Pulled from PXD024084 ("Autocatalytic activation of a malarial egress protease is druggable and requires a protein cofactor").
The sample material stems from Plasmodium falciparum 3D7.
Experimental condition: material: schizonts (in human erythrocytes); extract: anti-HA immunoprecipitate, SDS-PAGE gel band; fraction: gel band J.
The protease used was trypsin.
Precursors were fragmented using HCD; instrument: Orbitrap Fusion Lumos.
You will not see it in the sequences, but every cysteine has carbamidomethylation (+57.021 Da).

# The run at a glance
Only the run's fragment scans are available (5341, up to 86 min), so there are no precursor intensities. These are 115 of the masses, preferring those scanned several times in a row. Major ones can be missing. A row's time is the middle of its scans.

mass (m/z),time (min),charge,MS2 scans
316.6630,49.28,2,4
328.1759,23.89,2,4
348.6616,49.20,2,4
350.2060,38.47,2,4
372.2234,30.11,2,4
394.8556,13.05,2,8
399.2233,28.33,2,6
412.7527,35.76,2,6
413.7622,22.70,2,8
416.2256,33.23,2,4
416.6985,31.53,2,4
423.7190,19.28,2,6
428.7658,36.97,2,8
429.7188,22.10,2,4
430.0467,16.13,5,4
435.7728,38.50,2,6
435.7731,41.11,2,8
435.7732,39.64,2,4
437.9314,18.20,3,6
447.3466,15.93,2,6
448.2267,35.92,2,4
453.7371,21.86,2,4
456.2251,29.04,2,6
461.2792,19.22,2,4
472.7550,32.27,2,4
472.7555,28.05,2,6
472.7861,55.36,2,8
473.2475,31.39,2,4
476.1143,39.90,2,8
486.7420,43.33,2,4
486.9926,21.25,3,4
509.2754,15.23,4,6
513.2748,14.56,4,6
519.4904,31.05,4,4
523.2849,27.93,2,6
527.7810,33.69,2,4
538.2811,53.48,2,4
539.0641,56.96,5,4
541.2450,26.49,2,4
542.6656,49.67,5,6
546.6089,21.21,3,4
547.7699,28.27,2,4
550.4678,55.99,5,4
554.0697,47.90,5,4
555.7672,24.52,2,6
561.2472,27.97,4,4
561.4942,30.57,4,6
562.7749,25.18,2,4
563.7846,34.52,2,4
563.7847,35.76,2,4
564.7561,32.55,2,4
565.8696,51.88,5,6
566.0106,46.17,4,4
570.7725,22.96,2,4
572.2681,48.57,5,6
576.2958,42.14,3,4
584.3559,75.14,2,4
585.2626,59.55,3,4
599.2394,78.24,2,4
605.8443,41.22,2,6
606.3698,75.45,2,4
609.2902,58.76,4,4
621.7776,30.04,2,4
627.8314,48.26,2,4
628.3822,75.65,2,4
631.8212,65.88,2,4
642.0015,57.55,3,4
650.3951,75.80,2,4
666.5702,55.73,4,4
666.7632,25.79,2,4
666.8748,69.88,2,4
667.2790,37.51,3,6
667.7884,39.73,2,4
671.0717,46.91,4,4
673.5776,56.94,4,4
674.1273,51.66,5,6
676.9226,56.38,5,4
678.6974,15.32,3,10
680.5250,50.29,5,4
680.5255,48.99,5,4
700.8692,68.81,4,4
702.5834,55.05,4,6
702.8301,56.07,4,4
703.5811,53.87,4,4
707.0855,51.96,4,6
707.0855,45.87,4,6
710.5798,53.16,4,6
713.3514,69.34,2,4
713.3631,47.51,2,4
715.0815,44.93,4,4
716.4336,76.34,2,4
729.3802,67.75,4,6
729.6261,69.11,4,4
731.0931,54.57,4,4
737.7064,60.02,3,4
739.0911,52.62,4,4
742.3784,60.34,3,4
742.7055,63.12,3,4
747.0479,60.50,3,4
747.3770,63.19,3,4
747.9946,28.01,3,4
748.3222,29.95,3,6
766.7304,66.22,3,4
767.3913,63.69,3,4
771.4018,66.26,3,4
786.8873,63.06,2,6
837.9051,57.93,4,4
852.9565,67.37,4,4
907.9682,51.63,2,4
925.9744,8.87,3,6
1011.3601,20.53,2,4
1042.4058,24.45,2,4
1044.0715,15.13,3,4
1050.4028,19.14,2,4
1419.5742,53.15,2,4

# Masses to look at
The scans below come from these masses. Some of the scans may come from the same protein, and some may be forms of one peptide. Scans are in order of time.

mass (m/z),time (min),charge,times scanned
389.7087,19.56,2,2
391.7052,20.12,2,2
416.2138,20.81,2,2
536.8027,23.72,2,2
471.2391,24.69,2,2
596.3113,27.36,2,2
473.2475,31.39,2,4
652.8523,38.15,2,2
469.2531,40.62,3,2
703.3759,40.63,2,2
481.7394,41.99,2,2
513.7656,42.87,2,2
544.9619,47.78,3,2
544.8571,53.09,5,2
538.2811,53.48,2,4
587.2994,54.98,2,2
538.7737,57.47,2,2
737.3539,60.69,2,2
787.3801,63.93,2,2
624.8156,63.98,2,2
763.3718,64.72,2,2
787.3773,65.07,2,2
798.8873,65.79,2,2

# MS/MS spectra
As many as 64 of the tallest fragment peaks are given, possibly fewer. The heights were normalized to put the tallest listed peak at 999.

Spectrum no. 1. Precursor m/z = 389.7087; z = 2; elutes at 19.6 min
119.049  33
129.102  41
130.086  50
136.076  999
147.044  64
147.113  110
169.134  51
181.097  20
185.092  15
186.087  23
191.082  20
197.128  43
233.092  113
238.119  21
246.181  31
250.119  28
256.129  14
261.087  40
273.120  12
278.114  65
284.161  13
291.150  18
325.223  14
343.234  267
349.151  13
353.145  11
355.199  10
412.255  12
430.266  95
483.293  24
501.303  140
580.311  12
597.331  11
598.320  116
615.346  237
Peptide: YNASPVK
How sure: near certain
From: Merozoite surface protein MSA180 (PF3D7_1014100, Q8IJQ4)
Matched peaks:
119.049  33 ?
129.102  41 y1-H2O+
130.086  50 y1-NH3+
136.076  999 imm(Y)
147.044  64 ?
147.113  110 y1+
169.134  51 int(PV-CO)
181.097  20 ?
185.092  15 int(SP)
186.087  23 int(NA)
191.082  20 ?
197.128  43 int(PV)
233.092  113 ?
238.119  21 int(ASP-H2O)
246.181  31 y2+
250.119  28 a2+
256.129  14 int(ASP)
261.087  40 b2-NH3+
273.120  12 int(NAS)
278.114  65 b2+
284.161  13 int(SPV)
291.150  18 ?
325.223  14 y3-H2O+
343.234  267 y3+
349.151  13 b3+
353.145  11 ?
355.199  10 int(ASPV)
412.255  12 y4-H2O+
430.266  95 y4+
483.293  24 y5-H2O+
501.303  140 y5+
580.311  12 ?
597.331  11 y6-H2O+
598.320  116 y6-NH3+
615.346  237 y6+

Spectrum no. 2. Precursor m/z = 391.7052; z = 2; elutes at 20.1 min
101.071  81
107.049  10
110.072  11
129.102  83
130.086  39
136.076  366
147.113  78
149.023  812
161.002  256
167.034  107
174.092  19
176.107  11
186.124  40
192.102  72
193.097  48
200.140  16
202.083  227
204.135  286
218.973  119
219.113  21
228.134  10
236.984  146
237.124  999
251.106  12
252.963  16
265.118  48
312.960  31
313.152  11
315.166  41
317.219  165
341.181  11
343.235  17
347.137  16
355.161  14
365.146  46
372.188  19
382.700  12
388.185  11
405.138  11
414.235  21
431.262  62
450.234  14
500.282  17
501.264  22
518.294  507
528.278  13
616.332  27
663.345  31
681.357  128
Peptide: TYSNLGK
How sure: near certain
From: Merozoite surface protein MSA180 (PF3D7_1014100, Q8IJQ4)
Matched peaks:
101.071  81 ?
107.049  10 ?
110.072  11 ?
129.102  83 y1-H2O+
130.086  39 y1-NH3+
136.076  366 imm(Y)
147.113  78 y1+
149.023  812 ?
161.002  256 ?
167.034  107 ?
174.092  19 ?
176.107  11 ?
186.124  40 y2-H2O+
192.102  72 ?
193.097  48 ?
200.140  16 int(NL-CO)
202.083  227 int(SN)
204.135  286 y2+
218.973  119 ?
219.113  21 ?
228.134  10 int(NL)
236.984  146 ?
237.124  999 a2+
251.106  12 ?
252.963  16 ?
265.118  48 b2+
312.960  31 ?
313.152  11 ?
315.166  41 int(SNL)
317.219  165 y3+
341.181  11 y6++
343.235  17 ?
347.137  16 int(YSN-H2O)
355.161  14 ?
365.146  46 int(YSN)
372.188  19 int(SNLG)
382.700  12 precursor-H2O++
388.185  11 ?
405.138  11 ?
414.235  21 y4-NH3+
431.262  62 y4+
450.234  14 ?
500.282  17 y5-H2O+
501.264  22 y5-NH3+
518.294  507 y5+
528.278  13 ?
616.332  27 ?
663.345  31 y6-H2O+
681.357  128 y6+

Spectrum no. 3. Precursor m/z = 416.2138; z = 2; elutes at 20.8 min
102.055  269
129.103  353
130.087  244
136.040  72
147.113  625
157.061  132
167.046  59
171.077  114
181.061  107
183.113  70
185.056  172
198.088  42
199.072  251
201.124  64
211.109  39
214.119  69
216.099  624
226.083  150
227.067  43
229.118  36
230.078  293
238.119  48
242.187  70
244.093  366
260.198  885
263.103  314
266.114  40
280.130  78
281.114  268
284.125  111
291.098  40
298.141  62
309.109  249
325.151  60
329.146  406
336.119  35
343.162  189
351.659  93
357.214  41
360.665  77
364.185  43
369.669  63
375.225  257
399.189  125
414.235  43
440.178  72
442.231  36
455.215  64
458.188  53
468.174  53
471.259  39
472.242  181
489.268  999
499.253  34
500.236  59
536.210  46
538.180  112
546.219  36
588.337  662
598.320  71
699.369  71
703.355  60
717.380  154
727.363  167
Peptide: NEVNDLK
How sure: near certain
From: Merozoite surface protein MSA180 (PF3D7_1014100, Q8IJQ4)
Matched peaks:
102.055  269 imm(E)
129.103  353 y1-H2O+
130.087  244 y1-NH3+
136.040  72 ?
147.113  625 y1+
157.061  132 ?
167.046  59 ?
171.077  114 ?
181.061  107 ?
183.113  70 ?
185.056  172 ?
198.088  42 ?
199.072  251 ?
201.124  64 int(EV-CO)
211.109  39 int(EV-H2O)
214.119  69 int(VN)
216.099  624 a2+
226.083  150 b2-H2O+
227.067  43 b2-NH3+
229.118  36 int(EV)
230.078  293 int(ND)
238.119  48 ?
242.187  70 y2-H2O+
244.093  366 b2+
260.198  885 y2+
263.103  314 ?
266.114  40 ?
280.130  78 ?
281.114  268 ?
284.125  111 ?
291.098  40 ?
298.141  62 ?
309.109  249 ?
325.151  60 b3-H2O+
329.146  406 int(VND)
336.119  35 ?
343.162  189 b3+
351.659  93 ?
357.214  41 y3-H2O+
360.665  77 ?
364.185  43 ?
369.669  63 ?
375.225  257 y3+
399.189  125 ?
414.235  43 ?
440.178  72 b4-NH3+
442.231  36 int(VNDL)
455.215  64 ?
458.188  53 int(EVND)
468.174  53 ?
471.259  39 y4-H2O+
472.242  181 y4-NH3+
489.268  999 y4+
499.253  34 ?
500.236  59 ?
536.210  46 ?
538.180  112 ?
546.219  36 ?
588.337  662 y5+
598.320  71 ?
699.369  71 y6-H2O+
703.355  60 ?
717.380  154 y6+
727.363  167 ?

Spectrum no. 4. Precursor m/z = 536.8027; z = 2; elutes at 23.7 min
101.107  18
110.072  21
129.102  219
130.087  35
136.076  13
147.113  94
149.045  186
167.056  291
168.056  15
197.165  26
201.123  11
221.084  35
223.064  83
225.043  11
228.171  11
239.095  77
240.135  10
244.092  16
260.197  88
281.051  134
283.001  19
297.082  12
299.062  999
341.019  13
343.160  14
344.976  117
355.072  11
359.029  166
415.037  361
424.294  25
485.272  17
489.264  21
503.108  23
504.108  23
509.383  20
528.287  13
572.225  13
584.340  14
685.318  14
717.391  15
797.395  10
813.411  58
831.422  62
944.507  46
Against scan 3, this peptide measures about 241.18 Da heavier. The peaks in common include that scan's y1+, y2+ and y4+. Shifted by that mass: that scan's b2+ to 485.27 (b4+ here), b3+ to 584.34 (b5+ here).
Peptide: KLNEVNDLK
How sure: very likely
From: Merozoite surface protein MSA180 (PF3D7_1014100, Q8IJQ4)
Matched peaks:
101.107  18 a1+
110.072  21 ?
129.102  219 y1-H2O+
130.087  35 y1-NH3+
136.076  13 ?
147.113  94 y1+
149.045  186 ?
167.056  291 ?
168.056  15 ?
197.165  26 ?
201.123  11 ?
221.084  35 ?
223.064  83 ?
225.043  11 ?
228.171  11 ?
239.095  77 ?
240.135  10 ?
244.092  16 ?
260.197  88 y2+
281.051  134 ?
283.001  19 ?
297.082  12 ?
299.062  999 ?
341.019  13 ?
343.160  14 ?
344.976  117 ?
355.072  11 ?
359.029  166 ?
415.037  361 ?
424.294  25 ?
485.272  17 b4+
489.264  21 y4+
503.108  23 ?
504.108  23 ?
509.383  20 ?
528.287  13 precursor-NH3++
572.225  13 ?
584.340  14 b5+
685.318  14 ?
717.391  15 ?
797.395  10 ?
813.411  58 b7+
831.422  62 y7+
944.507  46 y8+

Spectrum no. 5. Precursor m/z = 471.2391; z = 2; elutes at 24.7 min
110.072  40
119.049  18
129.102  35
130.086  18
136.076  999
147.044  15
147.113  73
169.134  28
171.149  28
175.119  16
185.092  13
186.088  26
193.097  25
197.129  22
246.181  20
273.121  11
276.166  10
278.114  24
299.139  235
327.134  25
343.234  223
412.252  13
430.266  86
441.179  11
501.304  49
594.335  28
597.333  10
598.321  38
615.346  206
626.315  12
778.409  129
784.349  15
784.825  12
Against scan 1, the neutral mass is about 163.06 Da heavier. Recurring here: that scan's y1+, y2+, y3+, y4+, y5+ and y6+. Shifted by that mass: that scan's b2+ to 441.18 (b3+ here).
Peptide: YYNASPVK
How sure: near certain
From: Merozoite surface protein MSA180 (PF3D7_1014100, Q8IJQ4)
Matched peaks:
110.072  40 ?
119.049  18 ?
129.102  35 y1-H2O+
130.086  18 y1-NH3+
136.076  999 imm(Y)
147.044  15 ?
147.113  73 y1+
169.134  28 int(PV-CO)
171.149  28 ?
175.119  16 ?
185.092  13 int(SP)
186.088  26 int(NA)
193.097  25 ?
197.129  22 int(PV)
246.181  20 y2+
273.121  11 int(NAS)
276.166  10 ?
278.114  24 int(YN)
299.139  235 a2+
327.134  25 b2+
343.234  223 y3+
412.252  13 y4-H2O+
430.266  86 y4+
441.179  11 b3+
501.304  49 y5+
594.335  28 ?
597.333  10 y6-H2O+
598.321  38 y6-NH3+
615.346  206 y6+
626.315  12 ?
778.409  129 y7+
784.349  15 ?
784.825  12 ?

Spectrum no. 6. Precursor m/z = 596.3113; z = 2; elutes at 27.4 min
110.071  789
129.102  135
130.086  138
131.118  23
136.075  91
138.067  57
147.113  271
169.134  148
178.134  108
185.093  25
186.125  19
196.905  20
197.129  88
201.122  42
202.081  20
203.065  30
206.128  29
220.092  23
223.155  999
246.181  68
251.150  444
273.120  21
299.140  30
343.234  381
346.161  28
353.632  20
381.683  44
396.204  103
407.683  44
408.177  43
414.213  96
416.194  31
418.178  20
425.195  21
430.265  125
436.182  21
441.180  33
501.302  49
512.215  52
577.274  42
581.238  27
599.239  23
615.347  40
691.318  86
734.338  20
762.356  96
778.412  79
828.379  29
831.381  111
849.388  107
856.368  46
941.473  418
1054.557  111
Compared with scan 5, the neutral mass is about 250.14 Da heavier. Shared peaks include scan 5's y1+, y2+, y3+, y4+, y5+, y6+ and y7+. Shifted by that mass: scan 5's b2+ to 577.27 (b4+ here), b3+ to 691.32 (b5+ here).
Peptide: HIYYNASPVK
How sure: near certain
From: Merozoite surface protein MSA180 (PF3D7_1014100, Q8IJQ4)
Matched peaks:
110.071  789 imm(H)
129.102  135 y1-H2O+
130.086  138 y1-NH3+
131.118  23 ?
136.075  91 imm(Y)
138.067  57 ?
147.113  271 y1+
169.134  148 int(PV-CO)
178.134  108 ?
185.093  25 int(SP)
186.125  19 ?
196.905  20 ?
197.129  88 int(PV)
201.122  42 ?
202.081  20 ?
203.065  30 ?
206.128  29 ?
220.092  23 ?
223.155  999 a2+
246.181  68 y2+
251.150  444 b2+
273.120  21 int(NAS)
299.140  30 ?
343.234  381 y3+
346.161  28 b5++
353.632  20 ?
381.683  44 b6++
396.204  103 b3-H2O+
407.683  44 ?
408.177  43 ?
414.213  96 b3+
416.194  31 b7-H2O++
418.178  20 ?
425.195  21 b7++
430.265  125 y4+
436.182  21 int(YNAS)
441.180  33 ?
501.302  49 y5+
512.215  52 int(YYNA)
577.274  42 b4+
581.238  27 ?
599.239  23 ?
615.347  40 y6+
691.318  86 b5+
734.338  20 ?
762.356  96 b6+
778.412  79 y7+
828.379  29 ?
831.381  111 b7-H2O+
849.388  107 b7+
856.368  46 ?
941.473  418 y8+
1054.557  111 y9+

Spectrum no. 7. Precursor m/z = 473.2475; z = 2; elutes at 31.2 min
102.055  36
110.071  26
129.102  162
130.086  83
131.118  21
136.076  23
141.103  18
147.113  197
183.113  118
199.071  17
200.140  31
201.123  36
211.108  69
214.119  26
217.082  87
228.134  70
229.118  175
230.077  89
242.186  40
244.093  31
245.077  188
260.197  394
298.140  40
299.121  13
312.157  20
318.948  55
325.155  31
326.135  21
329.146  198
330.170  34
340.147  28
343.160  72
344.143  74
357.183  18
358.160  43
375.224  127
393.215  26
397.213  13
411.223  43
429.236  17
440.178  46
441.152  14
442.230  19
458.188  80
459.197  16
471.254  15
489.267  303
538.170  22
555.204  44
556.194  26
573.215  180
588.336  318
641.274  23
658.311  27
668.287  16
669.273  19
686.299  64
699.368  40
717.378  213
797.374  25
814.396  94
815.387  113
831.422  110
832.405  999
Compared with scan 3, the neutral mass is about 114.07 Da heavier. The peaks in common include scan 3's y1+, y2+, y3+, y4+, y5+ and y6+. Shifted by that mass: scan 3's b2+ to 358.16 (b3+ here).
Peptide: LN[Deamidated]EVNDLK
How sure: near certain
From: Merozoite surface protein MSA180 (PF3D7_1014100, Q8IJQ4)
Matched peaks:
102.055  36 imm(E)
110.071  26 ?
129.102  162 y1-H2O+
130.086  83 y1-NH3+
131.118  21 ?
136.076  23 ?
141.103  18 ?
147.113  197 y1+
183.113  118 ?
199.071  17 ?
200.140  31 ?
201.123  36 a2+
211.108  69 b2-H2O+
214.119  26 int(VN)
217.082  87 int(N[Deamidated]E-CO)
228.134  70 ?
229.118  175 b2+
230.077  89 int(ND)
242.186  40 y2-H2O+
244.093  31 ?
245.077  188 int(N[Deamidated]E)
260.197  394 y2+
298.140  40 ?
299.121  13 ?
312.157  20 ?
318.948  55 ?
325.155  31 ?
326.135  21 int(N[Deamidated]EV-H2O)
329.146  198 int(VND)
330.170  34 a3+
340.147  28 b3-H2O+
343.160  72 int(EVN)
344.143  74 int(N[Deamidated]EV)
357.183  18 ?
358.160  43 b3+
375.224  127 y3+
393.215  26 ?
397.213  13 ?
411.223  43 ?
429.236  17 ?
440.178  46 ?
441.152  14 ?
442.230  19 int(VNDL)
458.188  80 int(N[Deamidated]EVN)
459.197  16 ?
471.254  15 y4-H2O+
489.267  303 y4+
538.170  22 ?
555.204  44 ?
556.194  26 ?
573.215  180 ?
588.336  318 y5+
641.274  23 ?
658.311  27 ?
668.287  16 b6-H2O+
669.273  19 b6-NH3+
686.299  64 b6+
699.368  40 y6-H2O+
717.378  213 y6+
797.374  25 ?
814.396  94 y7-H2O+
815.387  113 ?
831.422  110 ?
832.405  999 y7+

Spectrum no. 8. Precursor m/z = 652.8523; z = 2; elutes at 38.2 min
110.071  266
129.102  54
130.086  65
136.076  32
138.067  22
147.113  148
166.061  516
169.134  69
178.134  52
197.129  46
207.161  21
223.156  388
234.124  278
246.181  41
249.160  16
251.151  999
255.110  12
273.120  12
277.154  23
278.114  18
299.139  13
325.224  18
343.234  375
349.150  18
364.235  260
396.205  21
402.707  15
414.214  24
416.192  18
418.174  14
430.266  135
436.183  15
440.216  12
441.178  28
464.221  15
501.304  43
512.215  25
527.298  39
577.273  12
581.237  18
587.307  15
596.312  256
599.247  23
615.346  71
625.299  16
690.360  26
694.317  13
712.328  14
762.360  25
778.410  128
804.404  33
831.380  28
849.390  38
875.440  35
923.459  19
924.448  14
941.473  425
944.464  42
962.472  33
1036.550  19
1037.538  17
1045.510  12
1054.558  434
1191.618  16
Compared with scan 6, this peptide measures about 113.08 Da heavier. Shared peaks include scan 6's y2+, y3+, y4+, y5+, y6+, y7+, y8+ and y9+. Moved by the same mass, divided by the ion's charge: scan 6's b2+ to 364.24 (b3+ here), b3+ to 527.30 (b4+ here), b4+ to 690.36 (b5+ here), b5+ to 804.40 (b6+ here), b5++ to 402.71 (b6++ here).
Peptide: IHIYYNASPVK
How sure: near certain
From: Merozoite surface protein MSA180 (PF3D7_1014100, Q8IJQ4)
Matched peaks:
110.071  266 imm(H)
129.102  54 y1-H2O+
130.086  65 y1-NH3+
136.076  32 imm(Y)
138.067  22 ?
147.113  148 y1+
166.061  516 ?
169.134  69 int(PV-CO)
178.134  52 ?
197.129  46 int(PV)
207.161  21 ?
223.156  388 a2+
234.124  278 ?
246.181  41 y2+
249.160  16 int(IY-CO)
251.151  999 b2+
255.110  12 int(NAS-H2O)
273.120  12 int(NAS)
277.154  23 int(IY)
278.114  18 int(YN)
299.139  13 ?
325.224  18 y3-H2O+
343.234  375 y3+
349.150  18 int(YNA)
364.235  260 b3+
396.205  21 ?
402.707  15 b6++
414.214  24 int(HIY)
416.192  18 ?
418.174  14 ?
430.266  135 y4+
436.183  15 int(YNAS)
440.216  12 int(IYY)
441.178  28 int(YYN)
464.221  15 ?
501.304  43 y5+
512.215  25 int(YYNA)
527.298  39 b4+
577.273  12 int(HIYY)
581.237  18 ?
587.307  15 y10-H2O++
596.312  256 y10++
599.247  23 ?
615.346  71 y6+
625.299  16 ?
690.360  26 b5+
694.317  13 ?
712.328  14 ?
762.360  25 ?
778.410  128 y7+
804.404  33 b6+
831.380  28 ?
849.390  38 ?
875.440  35 b7+
923.459  19 y8-H2O+
924.448  14 y8-NH3+
941.473  425 y8+
944.464  42 b8-H2O+
962.472  33 b8+
1036.550  19 y9-H2O+
1037.538  17 y9-NH3+
1045.510  12 ?
1054.558  434 y9+
1191.618  16 y10+

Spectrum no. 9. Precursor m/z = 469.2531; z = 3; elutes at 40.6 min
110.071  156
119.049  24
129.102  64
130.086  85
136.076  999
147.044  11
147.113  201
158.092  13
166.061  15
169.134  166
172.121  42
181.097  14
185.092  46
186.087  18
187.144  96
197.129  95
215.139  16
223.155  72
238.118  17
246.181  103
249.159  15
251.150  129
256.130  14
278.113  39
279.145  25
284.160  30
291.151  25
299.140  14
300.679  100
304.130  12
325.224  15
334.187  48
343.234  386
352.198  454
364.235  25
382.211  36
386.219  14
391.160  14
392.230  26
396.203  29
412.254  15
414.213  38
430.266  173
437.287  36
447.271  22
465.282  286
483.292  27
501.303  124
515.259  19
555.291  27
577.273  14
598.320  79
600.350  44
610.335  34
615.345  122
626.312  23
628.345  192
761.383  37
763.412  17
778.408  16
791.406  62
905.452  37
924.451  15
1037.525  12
Against scan 8, this peptide measures about 101.05 Da heavier. The peaks in common include scan 8's y1+, y2+, y3+, y4+, y5+, y6+ and y7+. Shifted by that mass: that scan's b2+ to 352.20 (b3+ here), b3+ to 465.28 (b4+ here), b4+ to 628.35 (b5+ here), b5+ to 791.41 (b6+ here), b6+ to 905.45 (b7+ here).
Peptide: TIHIYYNASPVK
How sure: near certain
From: Merozoite surface protein MSA180 (PF3D7_1014100, Q8IJQ4)
Matched peaks:
110.071  156 imm(H)
119.049  24 ?
129.102  64 y1-H2O+
130.086  85 y1-NH3+
136.076  999 imm(Y)
147.044  11 ?
147.113  201 y1+
158.092  13 int(NA-CO)
166.061  15 ?
169.134  166 ?
172.121  42 y3++
181.097  14 ?
185.092  46 int(SP)
186.087  18 int(NA)
187.144  96 a2+
197.129  95 b2-H2O+
215.139  16 b2+
223.155  72 int(IH-CO)
238.118  17 int(ASP-H2O)
246.181  103 y2+
249.159  15 ?
251.150  129 int(IH)
256.130  14 int(ASP)
278.113  39 int(YN)
279.145  25 ?
284.160  30 int(SPV)
291.151  25 ?
299.140  14 ?
300.679  100 ?
304.130  12 ?
325.224  15 y3-H2O+
334.187  48 b3-H2O+
343.234  386 y3+
352.198  454 b3+
364.235  25 int(IHI)
382.211  36 ?
386.219  14 ?
391.160  14 ?
392.230  26 ?
396.203  29 ?
412.254  15 y4-H2O+
414.213  38 int(HIY)
430.266  173 y4+
437.287  36 a4+
447.271  22 b4-H2O+
465.282  286 b4+
483.292  27 y5-H2O+
501.303  124 y5+
515.259  19 ?
555.291  27 ?
577.273  14 int(HIYY)
598.320  79 y6-NH3+
600.350  44 a5+
610.335  34 b5-H2O+
615.345  122 y6+
626.312  23 ?
628.345  192 b5+
761.383  37 y7-NH3+
763.412  17 a6+
778.408  16 y7+
791.406  62 b6+
905.452  37 b7+
924.451  15 y8-NH3+
1037.525  12 y9-NH3+

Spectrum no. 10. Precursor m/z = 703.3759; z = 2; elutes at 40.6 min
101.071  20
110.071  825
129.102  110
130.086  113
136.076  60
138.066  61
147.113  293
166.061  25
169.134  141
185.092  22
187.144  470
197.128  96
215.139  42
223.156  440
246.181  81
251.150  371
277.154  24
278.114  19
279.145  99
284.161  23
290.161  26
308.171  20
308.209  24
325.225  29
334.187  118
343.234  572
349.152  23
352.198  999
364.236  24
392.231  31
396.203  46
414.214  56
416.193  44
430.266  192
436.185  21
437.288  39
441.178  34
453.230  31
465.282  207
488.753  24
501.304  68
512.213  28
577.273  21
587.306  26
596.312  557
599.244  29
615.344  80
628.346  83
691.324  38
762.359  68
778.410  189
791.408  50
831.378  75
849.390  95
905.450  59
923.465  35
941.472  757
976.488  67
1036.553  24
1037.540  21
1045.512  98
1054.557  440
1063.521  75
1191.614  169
Same neutral mass as scan 9, in a different charge state and at about the same time. Recurring here: that scan's b7+, y1+, y2+, y3+, y4+, y5+, y6+ and y7+.
Peptide: TIHIYYNASPVK
How sure: near certain
From: Merozoite surface protein MSA180 (PF3D7_1014100, Q8IJQ4)
Matched peaks:
101.071  20 ?
110.071  825 imm(H)
129.102  110 y1-H2O+
130.086  113 y1-NH3+
136.076  60 imm(Y)
138.066  61 ?
147.113  293 y1+
166.061  25 ?
169.134  141 ?
185.092  22 int(SP)
187.144  470 a2+
197.128  96 b2-H2O+
215.139  42 b2+
223.156  440 int(IH-CO)
246.181  81 y2+
251.150  371 int(IH)
277.154  24 int(IY)
278.114  19 int(YN)
279.145  99 ?
284.161  23 int(SPV)
290.161  26 ?
308.171  20 ?
308.209  24 ?
325.225  29 y3-H2O+
334.187  118 b3-H2O+
343.234  572 y3+
349.152  23 int(YNA)
352.198  999 b3+
364.236  24 int(IHI)
392.231  31 ?
396.203  46 ?
414.214  56 int(HIY)
416.193  44 ?
430.266  192 y4+
436.185  21 int(YNAS)
437.288  39 a4+
441.178  34 int(YYN)
453.230  31 b7++
465.282  207 b4+
488.753  24 b8++
501.304  68 y5+
512.213  28 int(YYNA)
577.273  21 int(HIYY)
587.306  26 y10-H2O++
596.312  557 y10++
599.244  29 ?
615.344  80 y6+
628.346  83 b5+
691.324  38 ?
762.359  68 ?
778.410  189 y7+
791.408  50 b6+
831.378  75 ?
849.390  95 ?
905.450  59 b7+
923.465  35 y8-H2O+
941.472  757 y8+
976.488  67 b8+
1036.553  24 y9-H2O+
1037.540  21 y9-NH3+
1045.512  98 b9-H2O+
1054.557  440 y9+
1063.521  75 b9+
1191.614  169 y10+

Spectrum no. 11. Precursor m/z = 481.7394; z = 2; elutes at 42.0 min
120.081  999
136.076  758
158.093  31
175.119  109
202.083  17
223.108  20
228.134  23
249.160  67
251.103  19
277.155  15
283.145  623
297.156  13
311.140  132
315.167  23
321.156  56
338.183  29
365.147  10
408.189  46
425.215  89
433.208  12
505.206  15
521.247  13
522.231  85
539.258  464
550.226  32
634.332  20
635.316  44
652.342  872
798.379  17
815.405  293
Peptide: FYINSYR
How sure: near certain
From: Merozoite surface protein MSA180 (PF3D7_1014100, Q8IJQ4)
Matched peaks:
120.081  999 imm(F)
136.076  758 imm(Y)
158.093  31 y1-NH3+
175.119  109 y1+
202.083  17 int(NS)
223.108  20 int(SY-CO)
228.134  23 int(IN)
249.160  67 int(YI-CO)
251.103  19 int(SY)
277.155  15 int(YI)
283.145  623 a2+
297.156  13 int(INS-H2O)
311.140  132 b2+
315.167  23 int(INS)
321.156  56 y2-NH3+
338.183  29 y2+
365.147  10 int(NSY)
408.189  46 y3-NH3+
425.215  89 y3+
433.208  12 ?
505.206  15 ?
521.247  13 y4-H2O+
522.231  85 y4-NH3+
539.258  464 y4+
550.226  32 ?
634.332  20 y5-H2O+
635.316  44 y5-NH3+
652.342  872 y5+
798.379  17 y6-NH3+
815.405  293 y6+

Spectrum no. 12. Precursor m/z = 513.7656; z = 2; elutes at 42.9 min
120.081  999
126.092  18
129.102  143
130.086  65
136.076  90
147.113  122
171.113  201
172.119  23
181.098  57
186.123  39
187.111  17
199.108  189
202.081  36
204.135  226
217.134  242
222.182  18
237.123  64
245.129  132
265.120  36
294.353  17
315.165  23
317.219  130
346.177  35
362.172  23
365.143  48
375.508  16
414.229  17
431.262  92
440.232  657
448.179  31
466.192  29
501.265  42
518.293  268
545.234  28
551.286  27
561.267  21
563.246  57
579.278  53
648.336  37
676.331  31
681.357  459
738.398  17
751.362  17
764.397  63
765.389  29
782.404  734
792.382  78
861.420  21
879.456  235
Compared with scan 2, the neutral mass is about 244.12 Da heavier. Recurring here: that scan's y1+, y2+, y3+, y4+, y5+ and y6+.
Peptide: FPTYSNLGK
How sure: near certain
From: Merozoite surface protein MSA180 (PF3D7_1014100, Q8IJQ4)
Matched peaks:
120.081  999 imm(F)
126.092  18 ?
129.102  143 y1-H2O+
130.086  65 y1-NH3+
136.076  90 imm(Y)
147.113  122 y1+
171.113  201 int(LG)
172.119  23 ?
181.098  57 int(PT-H2O)
186.123  39 y2-H2O+
187.111  17 ?
199.108  189 int(PT)
202.081  36 int(SN)
204.135  226 y2+
217.134  242 a2+
222.182  18 ?
237.123  64 int(TY-CO)
245.129  132 b2+
265.120  36 int(TY)
294.353  17 ?
315.165  23 int(SNL)
317.219  130 y3+
346.177  35 b3+
362.172  23 int(PTY)
365.143  48 int(YSN)
375.508  16 ?
414.229  17 ?
431.262  92 y4+
440.232  657 y8++
448.179  31 ?
466.192  29 int(TYSN)
501.265  42 y5-NH3+
518.293  268 y5+
545.234  28 ?
551.286  27 ?
561.267  21 ?
563.246  57 int(PTYSN)
579.278  53 ?
648.336  37 ?
676.331  31 int(PTYSNL)
681.357  459 y6+
738.398  17 ?
751.362  17 ?
764.397  63 y7-H2O+
765.389  29 ?
782.404  734 y7+
792.382  78 ?
861.420  21 ?
879.456  235 y8+

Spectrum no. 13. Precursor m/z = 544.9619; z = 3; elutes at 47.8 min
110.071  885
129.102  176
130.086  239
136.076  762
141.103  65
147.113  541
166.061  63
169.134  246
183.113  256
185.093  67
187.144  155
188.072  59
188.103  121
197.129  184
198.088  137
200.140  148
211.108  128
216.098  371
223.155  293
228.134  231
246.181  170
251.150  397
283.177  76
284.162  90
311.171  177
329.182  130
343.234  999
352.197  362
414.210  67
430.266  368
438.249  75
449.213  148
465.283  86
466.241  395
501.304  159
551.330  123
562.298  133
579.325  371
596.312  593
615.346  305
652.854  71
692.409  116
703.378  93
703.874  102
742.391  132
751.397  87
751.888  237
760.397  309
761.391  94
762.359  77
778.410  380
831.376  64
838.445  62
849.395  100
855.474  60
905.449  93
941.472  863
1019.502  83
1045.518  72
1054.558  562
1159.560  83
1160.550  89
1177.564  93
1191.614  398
Compared with scan 9, this peptide measures about 227.13 Da heavier. Recurring here: scan 9's y1+, y2+, y3+, y4+, y5+, y6+ and y7+. Shifted by that mass: that scan's b3+ to 579.33 (b5+ here), b4+ to 692.41 (b6+ here), b5+ to 855.47 (b7+ here).
Peptide: INTIHIYYNASPVK
How sure: near certain
From: Merozoite surface protein MSA180 (PF3D7_1014100, Q8IJQ4)
Matched peaks:
110.071  885 imm(H)
129.102  176 y1-H2O+
130.086  239 y1-NH3+
136.076  762 imm(Y)
141.103  65 ?
147.113  541 y1+
166.061  63 ?
169.134  246 int(PV-CO)
183.113  256 ?
185.093  67 int(SP)
187.144  155 ?
188.072  59 ?
188.103  121 int(NT-CO)
197.129  184 int(PV)
198.088  137 int(NT-H2O)
200.140  148 a2+
211.108  128 b2-NH3+
216.098  371 int(NT)
223.155  293 int(IH-CO)
228.134  231 b2+
246.181  170 y2+
251.150  397 int(IH)
283.177  76 ?
284.162  90 int(SPV)
311.171  177 b3-H2O+
329.182  130 b3+
343.234  999 y3+
352.197  362 int(TIH)
414.210  67 ?
430.266  368 y4+
438.249  75 ?
449.213  148 ?
465.283  86 int(TIHI)
466.241  395 int(NTIH)
501.304  159 y5+
551.330  123 a5+
562.298  133 b5-NH3+
579.325  371 b5+
596.312  593 y10++
615.346  305 y6+
652.854  71 y11++
692.409  116 b6+
703.378  93 y12++
703.874  102 y12++ 13C
742.391  132 ?
751.397  87 y13-H2O++
751.888  237 y13-NH3++
760.397  309 y13++
761.391  94 ?
762.359  77 ?
778.410  380 y7+
831.376  64 ?
838.445  62 b7-NH3+
849.395  100 ?
855.474  60 b7+
905.449  93 ?
941.472  863 y8+
1019.502  83 ?
1045.518  72 ?
1054.558  562 y9+
1159.560  83 ?
1160.550  89 ?
1177.564  93 ?
1191.614  398 y10+

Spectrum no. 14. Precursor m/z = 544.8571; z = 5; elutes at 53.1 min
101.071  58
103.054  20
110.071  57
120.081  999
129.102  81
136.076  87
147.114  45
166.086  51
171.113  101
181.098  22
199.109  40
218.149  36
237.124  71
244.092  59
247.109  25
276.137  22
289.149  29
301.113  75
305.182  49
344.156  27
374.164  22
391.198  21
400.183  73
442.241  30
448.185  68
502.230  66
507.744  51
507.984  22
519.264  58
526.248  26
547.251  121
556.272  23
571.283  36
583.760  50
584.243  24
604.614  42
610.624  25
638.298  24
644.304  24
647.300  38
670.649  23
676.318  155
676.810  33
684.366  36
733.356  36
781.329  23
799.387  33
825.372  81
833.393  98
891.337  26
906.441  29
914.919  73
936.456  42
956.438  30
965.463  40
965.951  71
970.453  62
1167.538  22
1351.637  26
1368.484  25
Peptide: VGDQFFPTYSNLGKDDHDLEHSAK
How sure: near certain
From: Merozoite surface protein MSA180 (PF3D7_1014100, Q8IJQ4)
Matched peaks:
101.071  58 imm(Q)
103.054  20 ?
110.071  57 imm(H)
120.081  999 imm(F)
129.102  81 a2+
136.076  87 imm(Y)
147.114  45 y1+
166.086  51 ?
171.113  101 int(LG)
181.098  22 int(PT-H2O)
199.109  40 int(PT)
218.149  36 y2+
237.124  71 ?
244.092  59 int(DQ)
247.109  25 ?
276.137  22 ?
289.149  29 ?
301.113  75 int(GDQ)
305.182  49 y3+
344.156  27 ?
374.164  22 ?
391.198  21 y7-H2O++
400.183  73 b4+
442.241  30 y4+
448.185  68 int(GDQF)
502.230  66 ?
507.744  51 ?
507.984  22 ?
519.264  58 ?
526.248  26 y9++
547.251  121 b5+
556.272  23 ?
571.283  36 y5+
583.760  50 y10++
584.243  24 ?
604.614  42 ?
610.624  25 ?
638.298  24 ?
644.304  24 ?
647.300  38 ?
670.649  23 ?
676.318  155 y12++
676.810  33 ?
684.366  36 y6+
733.356  36 ?
781.329  23 ?
799.387  33 y7+
825.372  81 ?
833.393  98 y15++
891.337  26 ?
906.441  29 ?
914.919  73 y16++
936.456  42 y8+
956.438  30 y17-H2O++
965.463  40 y17++
965.951  71 ?
970.453  62 ?
1167.538  22 ?
1351.637  26 y12+
1368.484  25 ?

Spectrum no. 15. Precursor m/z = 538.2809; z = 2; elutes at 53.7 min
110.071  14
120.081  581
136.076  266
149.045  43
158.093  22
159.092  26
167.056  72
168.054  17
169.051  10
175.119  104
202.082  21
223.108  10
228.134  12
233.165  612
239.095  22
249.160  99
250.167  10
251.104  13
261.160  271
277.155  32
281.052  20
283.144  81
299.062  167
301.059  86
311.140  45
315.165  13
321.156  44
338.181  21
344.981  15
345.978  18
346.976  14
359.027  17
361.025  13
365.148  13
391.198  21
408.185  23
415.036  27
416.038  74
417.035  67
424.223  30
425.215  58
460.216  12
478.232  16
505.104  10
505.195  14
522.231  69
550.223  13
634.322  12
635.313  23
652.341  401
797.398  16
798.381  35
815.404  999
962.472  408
Compared with scan 11, this peptide measures about 113.08 Da heavier. Shared peaks include that scan's y1+, y2+, y3+, y5+ and y6+. Shifted by that mass: scan 11's b2+ to 424.22 (b3+ here).
Peptide: IFYINSYR
How sure: near certain
From: Merozoite surface protein MSA180 (PF3D7_1014100, Q8IJQ4)
Matched peaks:
110.071  14 ?
120.081  581 imm(F)
136.076  266 imm(Y)
149.045  43 ?
158.093  22 y1-NH3+
159.092  26 ?
167.056  72 ?
168.054  17 ?
169.051  10 ?
175.119  104 y1+
202.082  21 int(NS)
223.108  10 int(SY-CO)
228.134  12 int(IN)
233.165  612 a2+
239.095  22 ?
249.160  99 int(YI-CO)
250.167  10 ?
251.104  13 int(SY)
261.160  271 b2+
277.155  32 int(YI)
281.052  20 ?
283.144  81 int(FY-CO)
299.062  167 ?
301.059  86 ?
311.140  45 int(FY)
315.165  13 int(INS)
321.156  44 y2-NH3+
338.181  21 y2+
344.981  15 ?
345.978  18 ?
346.976  14 ?
359.027  17 ?
361.025  13 ?
365.148  13 int(NSY)
391.198  21 int(YIN)
408.185  23 y3-NH3+
415.036  27 ?
416.038  74 ?
417.035  67 ?
424.223  30 b3+
425.215  58 y3+
460.216  12 ?
478.232  16 int(YINS)
505.104  10 ?
505.195  14 ?
522.231  69 y4-NH3+
550.223  13 ?
634.322  12 b5-NH3+
635.313  23 y5-NH3+
652.341  401 y5+
797.398  16 y6-H2O+
798.381  35 y6-NH3+
815.404  999 y6+
962.472  408 y7+

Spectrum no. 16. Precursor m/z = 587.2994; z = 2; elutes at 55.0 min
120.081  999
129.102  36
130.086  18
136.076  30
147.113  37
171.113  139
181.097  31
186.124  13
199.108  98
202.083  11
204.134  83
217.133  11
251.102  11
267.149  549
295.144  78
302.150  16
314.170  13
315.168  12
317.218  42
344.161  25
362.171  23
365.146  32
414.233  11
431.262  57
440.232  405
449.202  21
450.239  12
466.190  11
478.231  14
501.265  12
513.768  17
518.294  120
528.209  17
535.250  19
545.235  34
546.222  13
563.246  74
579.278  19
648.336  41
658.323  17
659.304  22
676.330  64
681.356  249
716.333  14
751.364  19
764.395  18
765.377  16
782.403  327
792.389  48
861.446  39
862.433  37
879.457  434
Compared with scan 12, this peptide measures about 147.07 Da heavier. Shared peaks include that scan's y2+, y3+, y4+, y5+, y6+, y7+, y8+ and y8++.
Peptide: FFPTYSNLGK
How sure: near certain
From: Merozoite surface protein MSA180 (PF3D7_1014100, Q8IJQ4)
Matched peaks:
120.081  999 imm(F)
129.102  36 y1-H2O+
130.086  18 y1-NH3+
136.076  30 imm(Y)
147.113  37 y1+
171.113  139 int(LG)
181.097  31 int(PT-H2O)
186.124  13 y2-H2O+
199.108  98 int(PT)
202.083  11 int(SN)
204.134  83 y2+
217.133  11 ?
251.102  11 int(YS)
267.149  549 a2+
295.144  78 b2+
302.150  16 ?
314.170  13 ?
315.168  12 int(SNL)
317.218  42 y3+
344.161  25 int(PTY-H2O)
362.171  23 int(PTY)
365.146  32 int(YSN)
414.233  11 y4-NH3+
431.262  57 y4+
440.232  405 y8++
449.202  21 int(PTYS)
450.239  12 ?
466.190  11 int(TYSN)
478.231  14 int(YSNL)
501.265  12 y5-NH3+
513.768  17 y9++
518.294  120 y5+
528.209  17 ?
535.250  19 ?
545.235  34 ?
546.222  13 ?
563.246  74 int(PTYSN)
579.278  19 ?
648.336  41 ?
658.323  17 ?
659.304  22 ?
676.330  64 int(PTYSNL)
681.356  249 y6+
716.333  14 ?
751.364  19 ?
764.395  18 y7-H2O+
765.377  16 y7-NH3+
782.403  327 y7+
792.389  48 ?
861.446  39 y8-H2O+
862.433  37 y8-NH3+
879.457  434 y8+

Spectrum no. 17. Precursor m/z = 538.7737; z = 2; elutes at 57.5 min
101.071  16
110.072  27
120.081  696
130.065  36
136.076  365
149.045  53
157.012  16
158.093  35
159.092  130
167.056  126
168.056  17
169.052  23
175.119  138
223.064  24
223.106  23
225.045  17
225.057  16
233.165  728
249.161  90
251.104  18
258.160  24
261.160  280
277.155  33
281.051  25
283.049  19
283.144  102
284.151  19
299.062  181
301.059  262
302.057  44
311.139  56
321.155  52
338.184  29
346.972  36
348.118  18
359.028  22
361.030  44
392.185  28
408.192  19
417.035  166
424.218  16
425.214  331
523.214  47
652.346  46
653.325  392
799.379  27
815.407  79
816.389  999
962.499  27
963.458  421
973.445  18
Relative to scan 15, the neutral mass is about 0.99 Da heavier. Recurring here: scan 15's b2+, y1+, y2+ and y3+. Shifted by that mass: scan 15's y5+ to 653.33, y6+ to 816.39, y7+ to 963.46.
Peptide: IFYIN[Deamidated]SYR
How sure: near certain
From: Merozoite surface protein MSA180 (PF3D7_1014100, Q8IJQ4)
Matched peaks:
101.071  16 ?
110.072  27 ?
120.081  696 imm(F)
130.065  36 ?
136.076  365 imm(Y)
149.045  53 ?
157.012  16 ?
158.093  35 y1-NH3+
159.092  130 ?
167.056  126 ?
168.056  17 ?
169.052  23 ?
175.119  138 y1+
223.064  24 ?
223.106  23 int(SY-CO)
225.045  17 ?
225.057  16 ?
233.165  728 a2+
249.161  90 int(YI-CO)
251.104  18 int(SY)
258.160  24 ?
261.160  280 b2+
277.155  33 int(YI)
281.051  25 ?
283.049  19 ?
283.144  102 int(FY-CO)
284.151  19 ?
299.062  181 ?
301.059  262 ?
302.057  44 ?
311.139  56 int(FY)
321.155  52 y2-NH3+
338.184  29 y2+
346.972  36 ?
348.118  18 ?
359.028  22 ?
361.030  44 ?
392.185  28 int(YIN[Deamidated])
408.192  19 y3-NH3+
417.035  166 ?
424.218  16 ?
425.214  331 y3+
523.214  47 y4-NH3+
652.346  46 ?
653.325  392 y5+
799.379  27 ?
815.407  79 ?
816.389  999 y6+
962.499  27 ?
963.458  421 y7+
973.445  18 ?

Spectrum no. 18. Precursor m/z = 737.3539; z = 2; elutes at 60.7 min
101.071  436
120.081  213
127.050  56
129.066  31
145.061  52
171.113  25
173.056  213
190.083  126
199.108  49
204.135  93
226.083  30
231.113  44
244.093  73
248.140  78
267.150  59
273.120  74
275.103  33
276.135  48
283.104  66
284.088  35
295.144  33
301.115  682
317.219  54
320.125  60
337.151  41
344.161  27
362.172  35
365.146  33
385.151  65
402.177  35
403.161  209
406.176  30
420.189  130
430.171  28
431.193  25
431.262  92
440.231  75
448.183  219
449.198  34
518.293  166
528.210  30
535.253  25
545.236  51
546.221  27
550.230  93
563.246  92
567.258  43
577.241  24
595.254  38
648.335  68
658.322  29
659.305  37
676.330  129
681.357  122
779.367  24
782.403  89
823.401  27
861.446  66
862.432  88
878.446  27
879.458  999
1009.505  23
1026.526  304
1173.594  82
Against scan 16, the neutral mass is about 300.11 Da heavier. The peaks in common include that scan's y2+, y3+, y4+, y5+, y6+, y7+, y8+ and y8++. Shifted by that mass: scan 16's b2+ to 595.25 (b5+ here).
Peptide: GDQFFPTYSNLGK
How sure: near certain
From: Merozoite surface protein MSA180 (PF3D7_1014100, Q8IJQ4)
Matched peaks:
101.071  436 imm(Q)
120.081  213 imm(F)
127.050  56 ?
129.066  31 ?
145.061  52 a2+
171.113  25 int(LG)
173.056  213 b2+
190.083  126 ?
199.108  49 int(PT)
204.135  93 y2+
226.083  30 ?
231.113  44 ?
244.093  73 int(DQ)
248.140  78 int(QF-CO)
267.150  59 int(FF-CO)
273.120  74 a3+
275.103  33 ?
276.135  48 int(QF)
283.104  66 b3-H2O+
284.088  35 b3-NH3+
295.144  33 int(FF)
301.115  682 b3+
317.219  54 y3+
320.125  60 ?
337.151  41 ?
344.161  27 int(PTY-H2O)
362.172  35 int(PTY)
365.146  33 int(YSN)
385.151  65 ?
402.177  35 ?
403.161  209 ?
406.176  30 ?
420.189  130 a4+
430.171  28 b4-H2O+
431.193  25 ?
431.262  92 y4+
440.231  75 y8++
448.183  219 b4+
449.198  34 ?
518.293  166 y5+
528.210  30 ?
535.253  25 ?
545.236  51 ?
546.221  27 ?
550.230  93 ?
563.246  92 int(PTYSN)
567.258  43 a5+
577.241  24 b5-H2O+
595.254  38 b5+
648.335  68 ?
658.322  29 ?
659.305  37 ?
676.330  129 int(PTYSNL)
681.357  122 y6+
779.367  24 ?
782.403  89 y7+
823.401  27 ?
861.446  66 y8-H2O+
862.432  88 y8-NH3+
878.446  27 ?
879.458  999 y8+
1009.505  23 y9-NH3+
1026.526  304 y9+
1173.594  82 y10+

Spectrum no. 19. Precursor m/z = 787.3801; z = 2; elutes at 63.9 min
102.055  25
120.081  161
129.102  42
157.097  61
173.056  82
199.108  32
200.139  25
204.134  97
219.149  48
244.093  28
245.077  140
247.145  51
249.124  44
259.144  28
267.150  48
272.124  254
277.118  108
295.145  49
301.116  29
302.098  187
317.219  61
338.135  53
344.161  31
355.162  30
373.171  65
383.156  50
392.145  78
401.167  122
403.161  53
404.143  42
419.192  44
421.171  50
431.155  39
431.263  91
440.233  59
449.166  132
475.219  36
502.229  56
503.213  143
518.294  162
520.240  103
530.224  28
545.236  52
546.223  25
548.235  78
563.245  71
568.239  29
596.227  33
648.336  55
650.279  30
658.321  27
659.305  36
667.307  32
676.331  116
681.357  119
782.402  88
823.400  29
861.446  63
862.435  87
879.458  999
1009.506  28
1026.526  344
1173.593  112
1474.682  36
Relative to scan 18, the neutral mass is about 100.05 Da heavier. The peaks in common include scan 18's y4+, y5+, y6+, y7+, y8+, y8++, y9+ and y10+. Moved by the same mass: that scan's b3+ to 401.17 (b4+ here), b4+ to 548.24 (b5+ here).
Peptide: VGDQ[Deamidated]FFPTYSNLGK
How sure: near certain
From: Merozoite surface protein MSA180 (PF3D7_1014100, Q8IJQ4)
Matched peaks:
102.055  25 ?
120.081  161 imm(F)
129.102  42 a2+
157.097  61 b2+
173.056  82 int(GD)
199.108  32 int(PT)
200.139  25 ?
204.134  97 y2+
219.149  48 ?
244.093  28 ?
245.077  140 int(DQ[Deamidated])
247.145  51 ?
249.124  44 int(Q[Deamidated]F-CO)
259.144  28 ?
267.150  48 int(FF-CO)
272.124  254 b3+
277.118  108 int(Q[Deamidated]F)
295.145  49 int(FF)
301.116  29 ?
302.098  187 int(GDQ[Deamidated])
317.219  61 y3+
338.135  53 ?
344.161  31 ?
355.162  30 ?
373.171  65 a4+
383.156  50 b4-H2O+
392.145  78 int(DQ[Deamidated]F)
401.167  122 b4+
403.161  53 ?
404.143  42 ?
419.192  44 ?
421.171  50 ?
431.155  39 ?
431.263  91 y4+
440.233  59 y8++
449.166  132 int(GDQ[Deamidated]F)
475.219  36 ?
502.229  56 ?
503.213  143 ?
518.294  162 y5+
520.240  103 a5+
530.224  28 b5-H2O+
545.236  52 ?
546.223  25 ?
548.235  78 b5+
563.245  71 int(PTYSN)
568.239  29 ?
596.227  33 ?
648.336  55 ?
650.279  30 ?
658.321  27 ?
659.305  36 ?
667.307  32 ?
676.331  116 int(PTYSNL)
681.357  119 y6+
782.402  88 y7+
823.400  29 ?
861.446  63 y8-H2O+
862.435  87 y8-NH3+
879.458  999 y8+
1009.506  28 y9-NH3+
1026.526  344 y9+
1173.593  112 y10+
1474.682  36 y13+

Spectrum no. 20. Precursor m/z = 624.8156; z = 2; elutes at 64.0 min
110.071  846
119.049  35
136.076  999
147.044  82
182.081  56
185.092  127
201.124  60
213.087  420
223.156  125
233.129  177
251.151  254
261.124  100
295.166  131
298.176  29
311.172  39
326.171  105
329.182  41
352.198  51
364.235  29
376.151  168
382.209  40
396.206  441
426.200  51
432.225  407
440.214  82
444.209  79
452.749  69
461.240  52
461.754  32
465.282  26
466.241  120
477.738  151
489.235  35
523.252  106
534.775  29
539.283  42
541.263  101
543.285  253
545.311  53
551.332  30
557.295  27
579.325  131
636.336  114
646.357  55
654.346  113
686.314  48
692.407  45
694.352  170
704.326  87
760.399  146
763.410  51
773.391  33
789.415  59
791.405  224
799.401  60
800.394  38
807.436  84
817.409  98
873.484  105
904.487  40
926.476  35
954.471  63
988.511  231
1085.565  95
Peptide: YPDINTIHIY
How sure: near certain
From: Merozoite surface protein MSA180 (PF3D7_1014100, Q8IJQ4)
Matched peaks:
110.071  846 imm(H)
119.049  35 ?
136.076  999 imm(Y)
147.044  82 ?
182.081  56 y1+
185.092  127 int(PD-CO)
201.124  60 ?
213.087  420 int(PD)
223.156  125 int(IH-CO)
233.129  177 a2+
251.151  254 int(IH)
261.124  100 b2+
295.166  131 y2+
298.176  29 ?
311.172  39 int(INT-H2O)
326.171  105 int(PDI)
329.182  41 int(INT)
352.198  51 int(TIH)
364.235  29 int(IHI)
376.151  168 b3+
382.209  40 ?
396.206  441 ?
426.200  51 ?
432.225  407 y3+
440.214  82 int(PDIN)
444.209  79 int(DINT)
452.749  69 ?
461.240  52 a4+
461.754  32 ?
465.282  26 int(TIHI)
466.241  120 int(NTIH)
477.738  151 b8++
489.235  35 b4+
523.252  106 ?
534.775  29 y9-NH3++
539.283  42 ?
541.263  101 int(PDINT)
543.285  253 y9++
545.311  53 y4+
551.332  30 ?
557.295  27 ?
579.325  131 ?
636.336  114 ?
646.357  55 y5+
654.346  113 int(PDINTI)
686.314  48 b6-H2O+
692.407  45 ?
694.352  170 ?
704.326  87 b6+
760.399  146 y6+
763.410  51 ?
773.391  33 ?
789.415  59 a7+
791.405  224 ?
799.401  60 b7-H2O+
800.394  38 ?
807.436  84 ?
817.409  98 b7+
873.484  105 y7+
904.487  40 ?
926.476  35 a8+
954.471  63 b8+
988.511  231 y8+
1085.565  95 y9+

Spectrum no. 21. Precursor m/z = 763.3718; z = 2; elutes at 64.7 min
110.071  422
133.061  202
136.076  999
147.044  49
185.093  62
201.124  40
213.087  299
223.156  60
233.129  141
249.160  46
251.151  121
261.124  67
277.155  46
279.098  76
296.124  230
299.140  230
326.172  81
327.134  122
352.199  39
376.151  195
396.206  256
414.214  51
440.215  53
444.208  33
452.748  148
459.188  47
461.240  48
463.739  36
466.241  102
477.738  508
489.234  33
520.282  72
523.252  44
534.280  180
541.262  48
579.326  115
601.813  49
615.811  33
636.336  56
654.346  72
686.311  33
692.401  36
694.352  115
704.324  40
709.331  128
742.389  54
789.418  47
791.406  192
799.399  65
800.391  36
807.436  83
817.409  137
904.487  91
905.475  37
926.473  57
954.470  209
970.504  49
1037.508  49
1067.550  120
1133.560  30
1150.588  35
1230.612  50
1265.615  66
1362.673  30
Relative to scan 20, the neutral mass is about 277.11 Da heavier. The peaks in common include scan 20's b2+, b3+, b4+, b6+, b7+, b8+ and b8++. Moved by the same mass: that scan's y1+ to 459.19 (y3+ here), y3+ to 709.33 (y5+ here), y6+ to 1037.51 (y8+ here), y7+ to 1150.59 (y9+ here), y8+ to 1265.62 (y10+ here).
Peptide: YPDINTIHIYYN
How sure: near certain
From: Merozoite surface protein MSA180 (PF3D7_1014100, Q8IJQ4)
Matched peaks:
110.071  422 imm(H)
133.061  202 y1+
136.076  999 imm(Y)
147.044  49 ?
185.093  62 int(PD-CO)
201.124  40 ?
213.087  299 int(PD)
223.156  60 int(IH-CO)
233.129  141 a2+
249.160  46 int(IY-CO)
251.151  121 int(IH)
261.124  67 b2+
277.155  46 int(IY)
279.098  76 y2-NH3+
296.124  230 y2+
299.140  230 int(YY-CO)
326.172  81 int(PDI)
327.134  122 int(YY)
352.199  39 int(TIH)
376.151  195 b3+
396.206  256 ?
414.214  51 int(HIY)
440.215  53 int(IYY)
444.208  33 int(DINT)
452.748  148 ?
459.188  47 y3+
461.240  48 a4+
463.739  36 ?
466.241  102 int(NTIH)
477.738  508 b8++
489.234  33 b4+
520.282  72 ?
523.252  44 ?
534.280  180 b9++
541.262  48 int(PDINT)
579.326  115 ?
601.813  49 ?
615.811  33 b10++
636.336  56 ?
654.346  72 int(PDINTI)
686.311  33 b6-H2O+
692.401  36 ?
694.352  115 ?
704.324  40 b6+
709.331  128 y5+
742.389  54 ?
789.418  47 a7+
791.406  192 ?
799.399  65 b7-H2O+
800.391  36 b7-NH3+
807.436  83 ?
817.409  137 b7+
904.487  91 ?
905.475  37 ?
926.473  57 a8+
954.470  209 b8+
970.504  49 ?
1037.508  49 y8+
1067.550  120 b9+
1133.560  30 y9-NH3+
1150.588  35 y9+
1230.612  50 b10+
1265.615  66 y10+
1362.673  30 y11+

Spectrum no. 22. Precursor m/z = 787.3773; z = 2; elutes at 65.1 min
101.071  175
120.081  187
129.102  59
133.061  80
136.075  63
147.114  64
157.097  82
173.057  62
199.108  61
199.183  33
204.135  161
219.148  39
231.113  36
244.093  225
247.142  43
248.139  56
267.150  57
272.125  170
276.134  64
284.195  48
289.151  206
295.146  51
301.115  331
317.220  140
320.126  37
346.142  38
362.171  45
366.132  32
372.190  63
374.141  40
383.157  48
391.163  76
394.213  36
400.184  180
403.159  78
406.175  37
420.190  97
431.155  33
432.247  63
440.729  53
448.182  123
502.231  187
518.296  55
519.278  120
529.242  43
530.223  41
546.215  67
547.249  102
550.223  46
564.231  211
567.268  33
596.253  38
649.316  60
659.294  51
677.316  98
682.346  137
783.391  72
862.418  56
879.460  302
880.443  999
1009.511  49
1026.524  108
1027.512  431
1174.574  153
The same precursor as scan 19. A modification may sit on another residue here, which would move the fragments between the two sites. Shared peaks include scan 19's b2+, b3+, y2+ and y3+.
Peptide: VGDQFFPTYSN[Deamidated]LGK
How sure: near certain
From: Merozoite surface protein MSA180 (PF3D7_1014100, Q8IJQ4)
Matched peaks:
101.071  175 imm(Q)
120.081  187 imm(F)
129.102  59 a2+
133.061  80 ?
136.075  63 imm(Y)
147.114  64 y1+
157.097  82 b2+
173.057  62 int(GD)
199.108  61 int(PT)
199.183  33 ?
204.135  161 y2+
219.148  39 ?
231.113  36 ?
244.093  225 int(DQ)
247.142  43 ?
248.139  56 int(QF-CO)
267.150  57 int(FF-CO)
272.125  170 b3+
276.134  64 int(QF)
284.195  48 ?
289.151  206 ?
295.146  51 int(FF)
301.115  331 int(GDQ)
317.220  140 y3+
320.126  37 ?
346.142  38 ?
362.171  45 int(PTY)
366.132  32 int(YSN[Deamidated])
372.190  63 a4+
374.141  40 ?
383.157  48 b4-NH3+
391.163  76 int(DQF)
394.213  36 ?
400.184  180 b4+
403.159  78 ?
406.175  37 ?
420.190  97 ?
431.155  33 ?
432.247  63 y4+
440.729  53 y8++
448.182  123 int(GDQF)
502.231  187 ?
518.296  55 ?
519.278  120 y5+
529.242  43 b5-H2O+
530.223  41 b5-NH3+
546.215  67 ?
547.249  102 b5+
550.223  46 ?
564.231  211 int(PTYSN[Deamidated])
567.268  33 ?
596.253  38 ?
649.316  60 ?
659.294  51 ?
677.316  98 int(PTYSN[Deamidated]L)
682.346  137 y6+
783.391  72 y7+
862.418  56 ?
879.460  302 ?
880.443  999 y8+
1009.511  49 y9-H2O+
1026.524  108 ?
1027.512  431 y9+
1174.574  153 y10+

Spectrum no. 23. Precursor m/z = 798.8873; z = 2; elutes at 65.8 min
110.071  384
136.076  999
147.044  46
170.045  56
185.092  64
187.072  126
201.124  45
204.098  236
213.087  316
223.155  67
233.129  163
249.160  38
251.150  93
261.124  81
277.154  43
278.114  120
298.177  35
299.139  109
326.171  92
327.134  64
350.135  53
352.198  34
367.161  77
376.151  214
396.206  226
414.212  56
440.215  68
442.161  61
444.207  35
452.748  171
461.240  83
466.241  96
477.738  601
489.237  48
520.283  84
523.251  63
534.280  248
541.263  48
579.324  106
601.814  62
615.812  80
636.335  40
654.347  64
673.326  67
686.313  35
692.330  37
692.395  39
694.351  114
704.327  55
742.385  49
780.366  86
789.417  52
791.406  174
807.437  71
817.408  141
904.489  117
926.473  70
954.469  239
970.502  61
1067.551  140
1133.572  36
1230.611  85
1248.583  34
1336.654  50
Against scan 21, this peptide measures about 71.03 Da heavier. Shared peaks include scan 21's b6+, b7+, b8+, b8++, b9+, b9++, b10+ and b10++. Moved by the same mass: scan 21's y1+ to 204.10 (y2+ here), y2+ to 367.16 (y3+ here), y5+ to 780.37 (y6+ here), y10+ to 1336.65 (y11+ here).
Peptide: YPDINTIHIYYNA
How sure: very likely
From: Merozoite surface protein MSA180 (PF3D7_1014100, Q8IJQ4)
Matched peaks:
110.071  384 imm(H)
136.076  999 imm(Y)
147.044  46 ?
170.045  56 ?
185.092  64 int(PD-CO)
187.072  126 y2-NH3+
201.124  45 ?
204.098  236 y2+
213.087  316 int(PD)
223.155  67 int(IH-CO)
233.129  163 a2+
249.160  38 int(IY-CO)
251.150  93 int(IH)
261.124  81 b2+
277.154  43 int(IY)
278.114  120 int(YN)
298.177  35 ?
299.139  109 int(YY-CO)
326.171  92 int(PDI)
327.134  64 int(YY)
350.135  53 y3-NH3+
352.198  34 int(TIH)
367.161  77 y3+
376.151  214 b3+
396.206  226 ?
414.212  56 int(HIY)
440.215  68 int(IYY)
442.161  61 ?
444.207  35 int(DINT)
452.748  171 ?
461.240  83 a4+
466.241  96 int(NTIH)
477.738  601 b8++
489.237  48 b4+
520.283  84 ?
523.251  63 ?
534.280  248 b9++
541.263  48 int(PDINT)
579.324  106 ?
601.814  62 ?
615.812  80 b10++
636.335  40 ?
654.347  64 int(PDINTI)
673.326  67 ?
686.313  35 b6-H2O+
692.330  37 ?
692.395  39 ?
694.351  114 ?
704.327  55 b6+
742.385  49 ?
780.366  86 y6+
789.417  52 a7+
791.406  174 ?
807.437  71 ?
817.408  141 b7+
904.489  117 ?
926.473  70 a8+
954.469  239 b8+
970.502  61 ?
1067.551  140 b9+
1133.572  36 ?
1230.611  85 b10+
1248.583  34 ?
1336.654  50 y11+

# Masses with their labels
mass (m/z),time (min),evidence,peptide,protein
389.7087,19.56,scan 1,YNASPVK,Merozoite surface protein MSA180 (Q8IJQ4)
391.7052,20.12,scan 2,TYSNLGK,Merozoite surface protein MSA180 (Q8IJQ4)
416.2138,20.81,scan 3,NEVNDLK,Merozoite surface protein MSA180 (Q8IJQ4)
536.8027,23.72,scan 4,KLNEVNDLK,Merozoite surface protein MSA180 (Q8IJQ4)
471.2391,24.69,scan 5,YYNASPVK,Merozoite surface protein MSA180 (Q8IJQ4)
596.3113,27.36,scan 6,HIYYNASPVK,Merozoite surface protein MSA180 (Q8IJQ4)
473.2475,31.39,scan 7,LN[Deamidated]EVNDLK,Merozoite surface protein MSA180 (Q8IJQ4)
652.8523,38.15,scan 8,IHIYYNASPVK,Merozoite surface protein MSA180 (Q8IJQ4)
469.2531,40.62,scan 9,TIHIYYNASPVK,Merozoite surface protein MSA180 (Q8IJQ4)
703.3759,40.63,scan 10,TIHIYYNASPVK,Merozoite surface protein MSA180 (Q8IJQ4)
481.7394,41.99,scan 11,FYINSYR,Merozoite surface protein MSA180 (Q8IJQ4)
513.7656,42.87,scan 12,FPTYSNLGK,Merozoite surface protein MSA180 (Q8IJQ4)
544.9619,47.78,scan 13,INTIHIYYNASPVK,Merozoite surface protein MSA180 (Q8IJQ4)
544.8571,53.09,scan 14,VGDQFFPTYSNLGKDDHDLEHSAK,Merozoite surface protein MSA180 (Q8IJQ4)
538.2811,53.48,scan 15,IFYINSYR,Merozoite surface protein MSA180 (Q8IJQ4)
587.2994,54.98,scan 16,FFPTYSNLGK,Merozoite surface protein MSA180 (Q8IJQ4)
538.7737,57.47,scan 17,IFYIN[Deamidated]SYR,Merozoite surface protein MSA180 (Q8IJQ4)
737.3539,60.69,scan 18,GDQFFPTYSNLGK,Merozoite surface protein MSA180 (Q8IJQ4)
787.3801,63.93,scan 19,VGDQ[Deamidated]FFPTYSNLGK,Merozoite surface protein MSA180 (Q8IJQ4)
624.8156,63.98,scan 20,YPDINTIHIY,Merozoite surface protein MSA180 (Q8IJQ4)
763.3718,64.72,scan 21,YPDINTIHIYYN,Merozoite surface protein MSA180 (Q8IJQ4)
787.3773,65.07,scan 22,VGDQFFPTYSN[Deamidated]LGK,Merozoite surface protein MSA180 (Q8IJQ4)
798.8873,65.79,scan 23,YPDINTIHIYYNA,Merozoite surface protein MSA180 (Q8IJQ4)

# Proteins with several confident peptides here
- Scans 1, 2, 3, 4, 5, 6, 7, 8, 9, 10, 11, 12, 13, 14, 15, 16, 17, 18, 19, 20, 21, 22 and 23: 20 peptides of Merozoite surface protein MSA180 (PF3D7_1014100, Q8IJQ4). These scans cover residues 740-764 and 775-806 of its 1455 residues.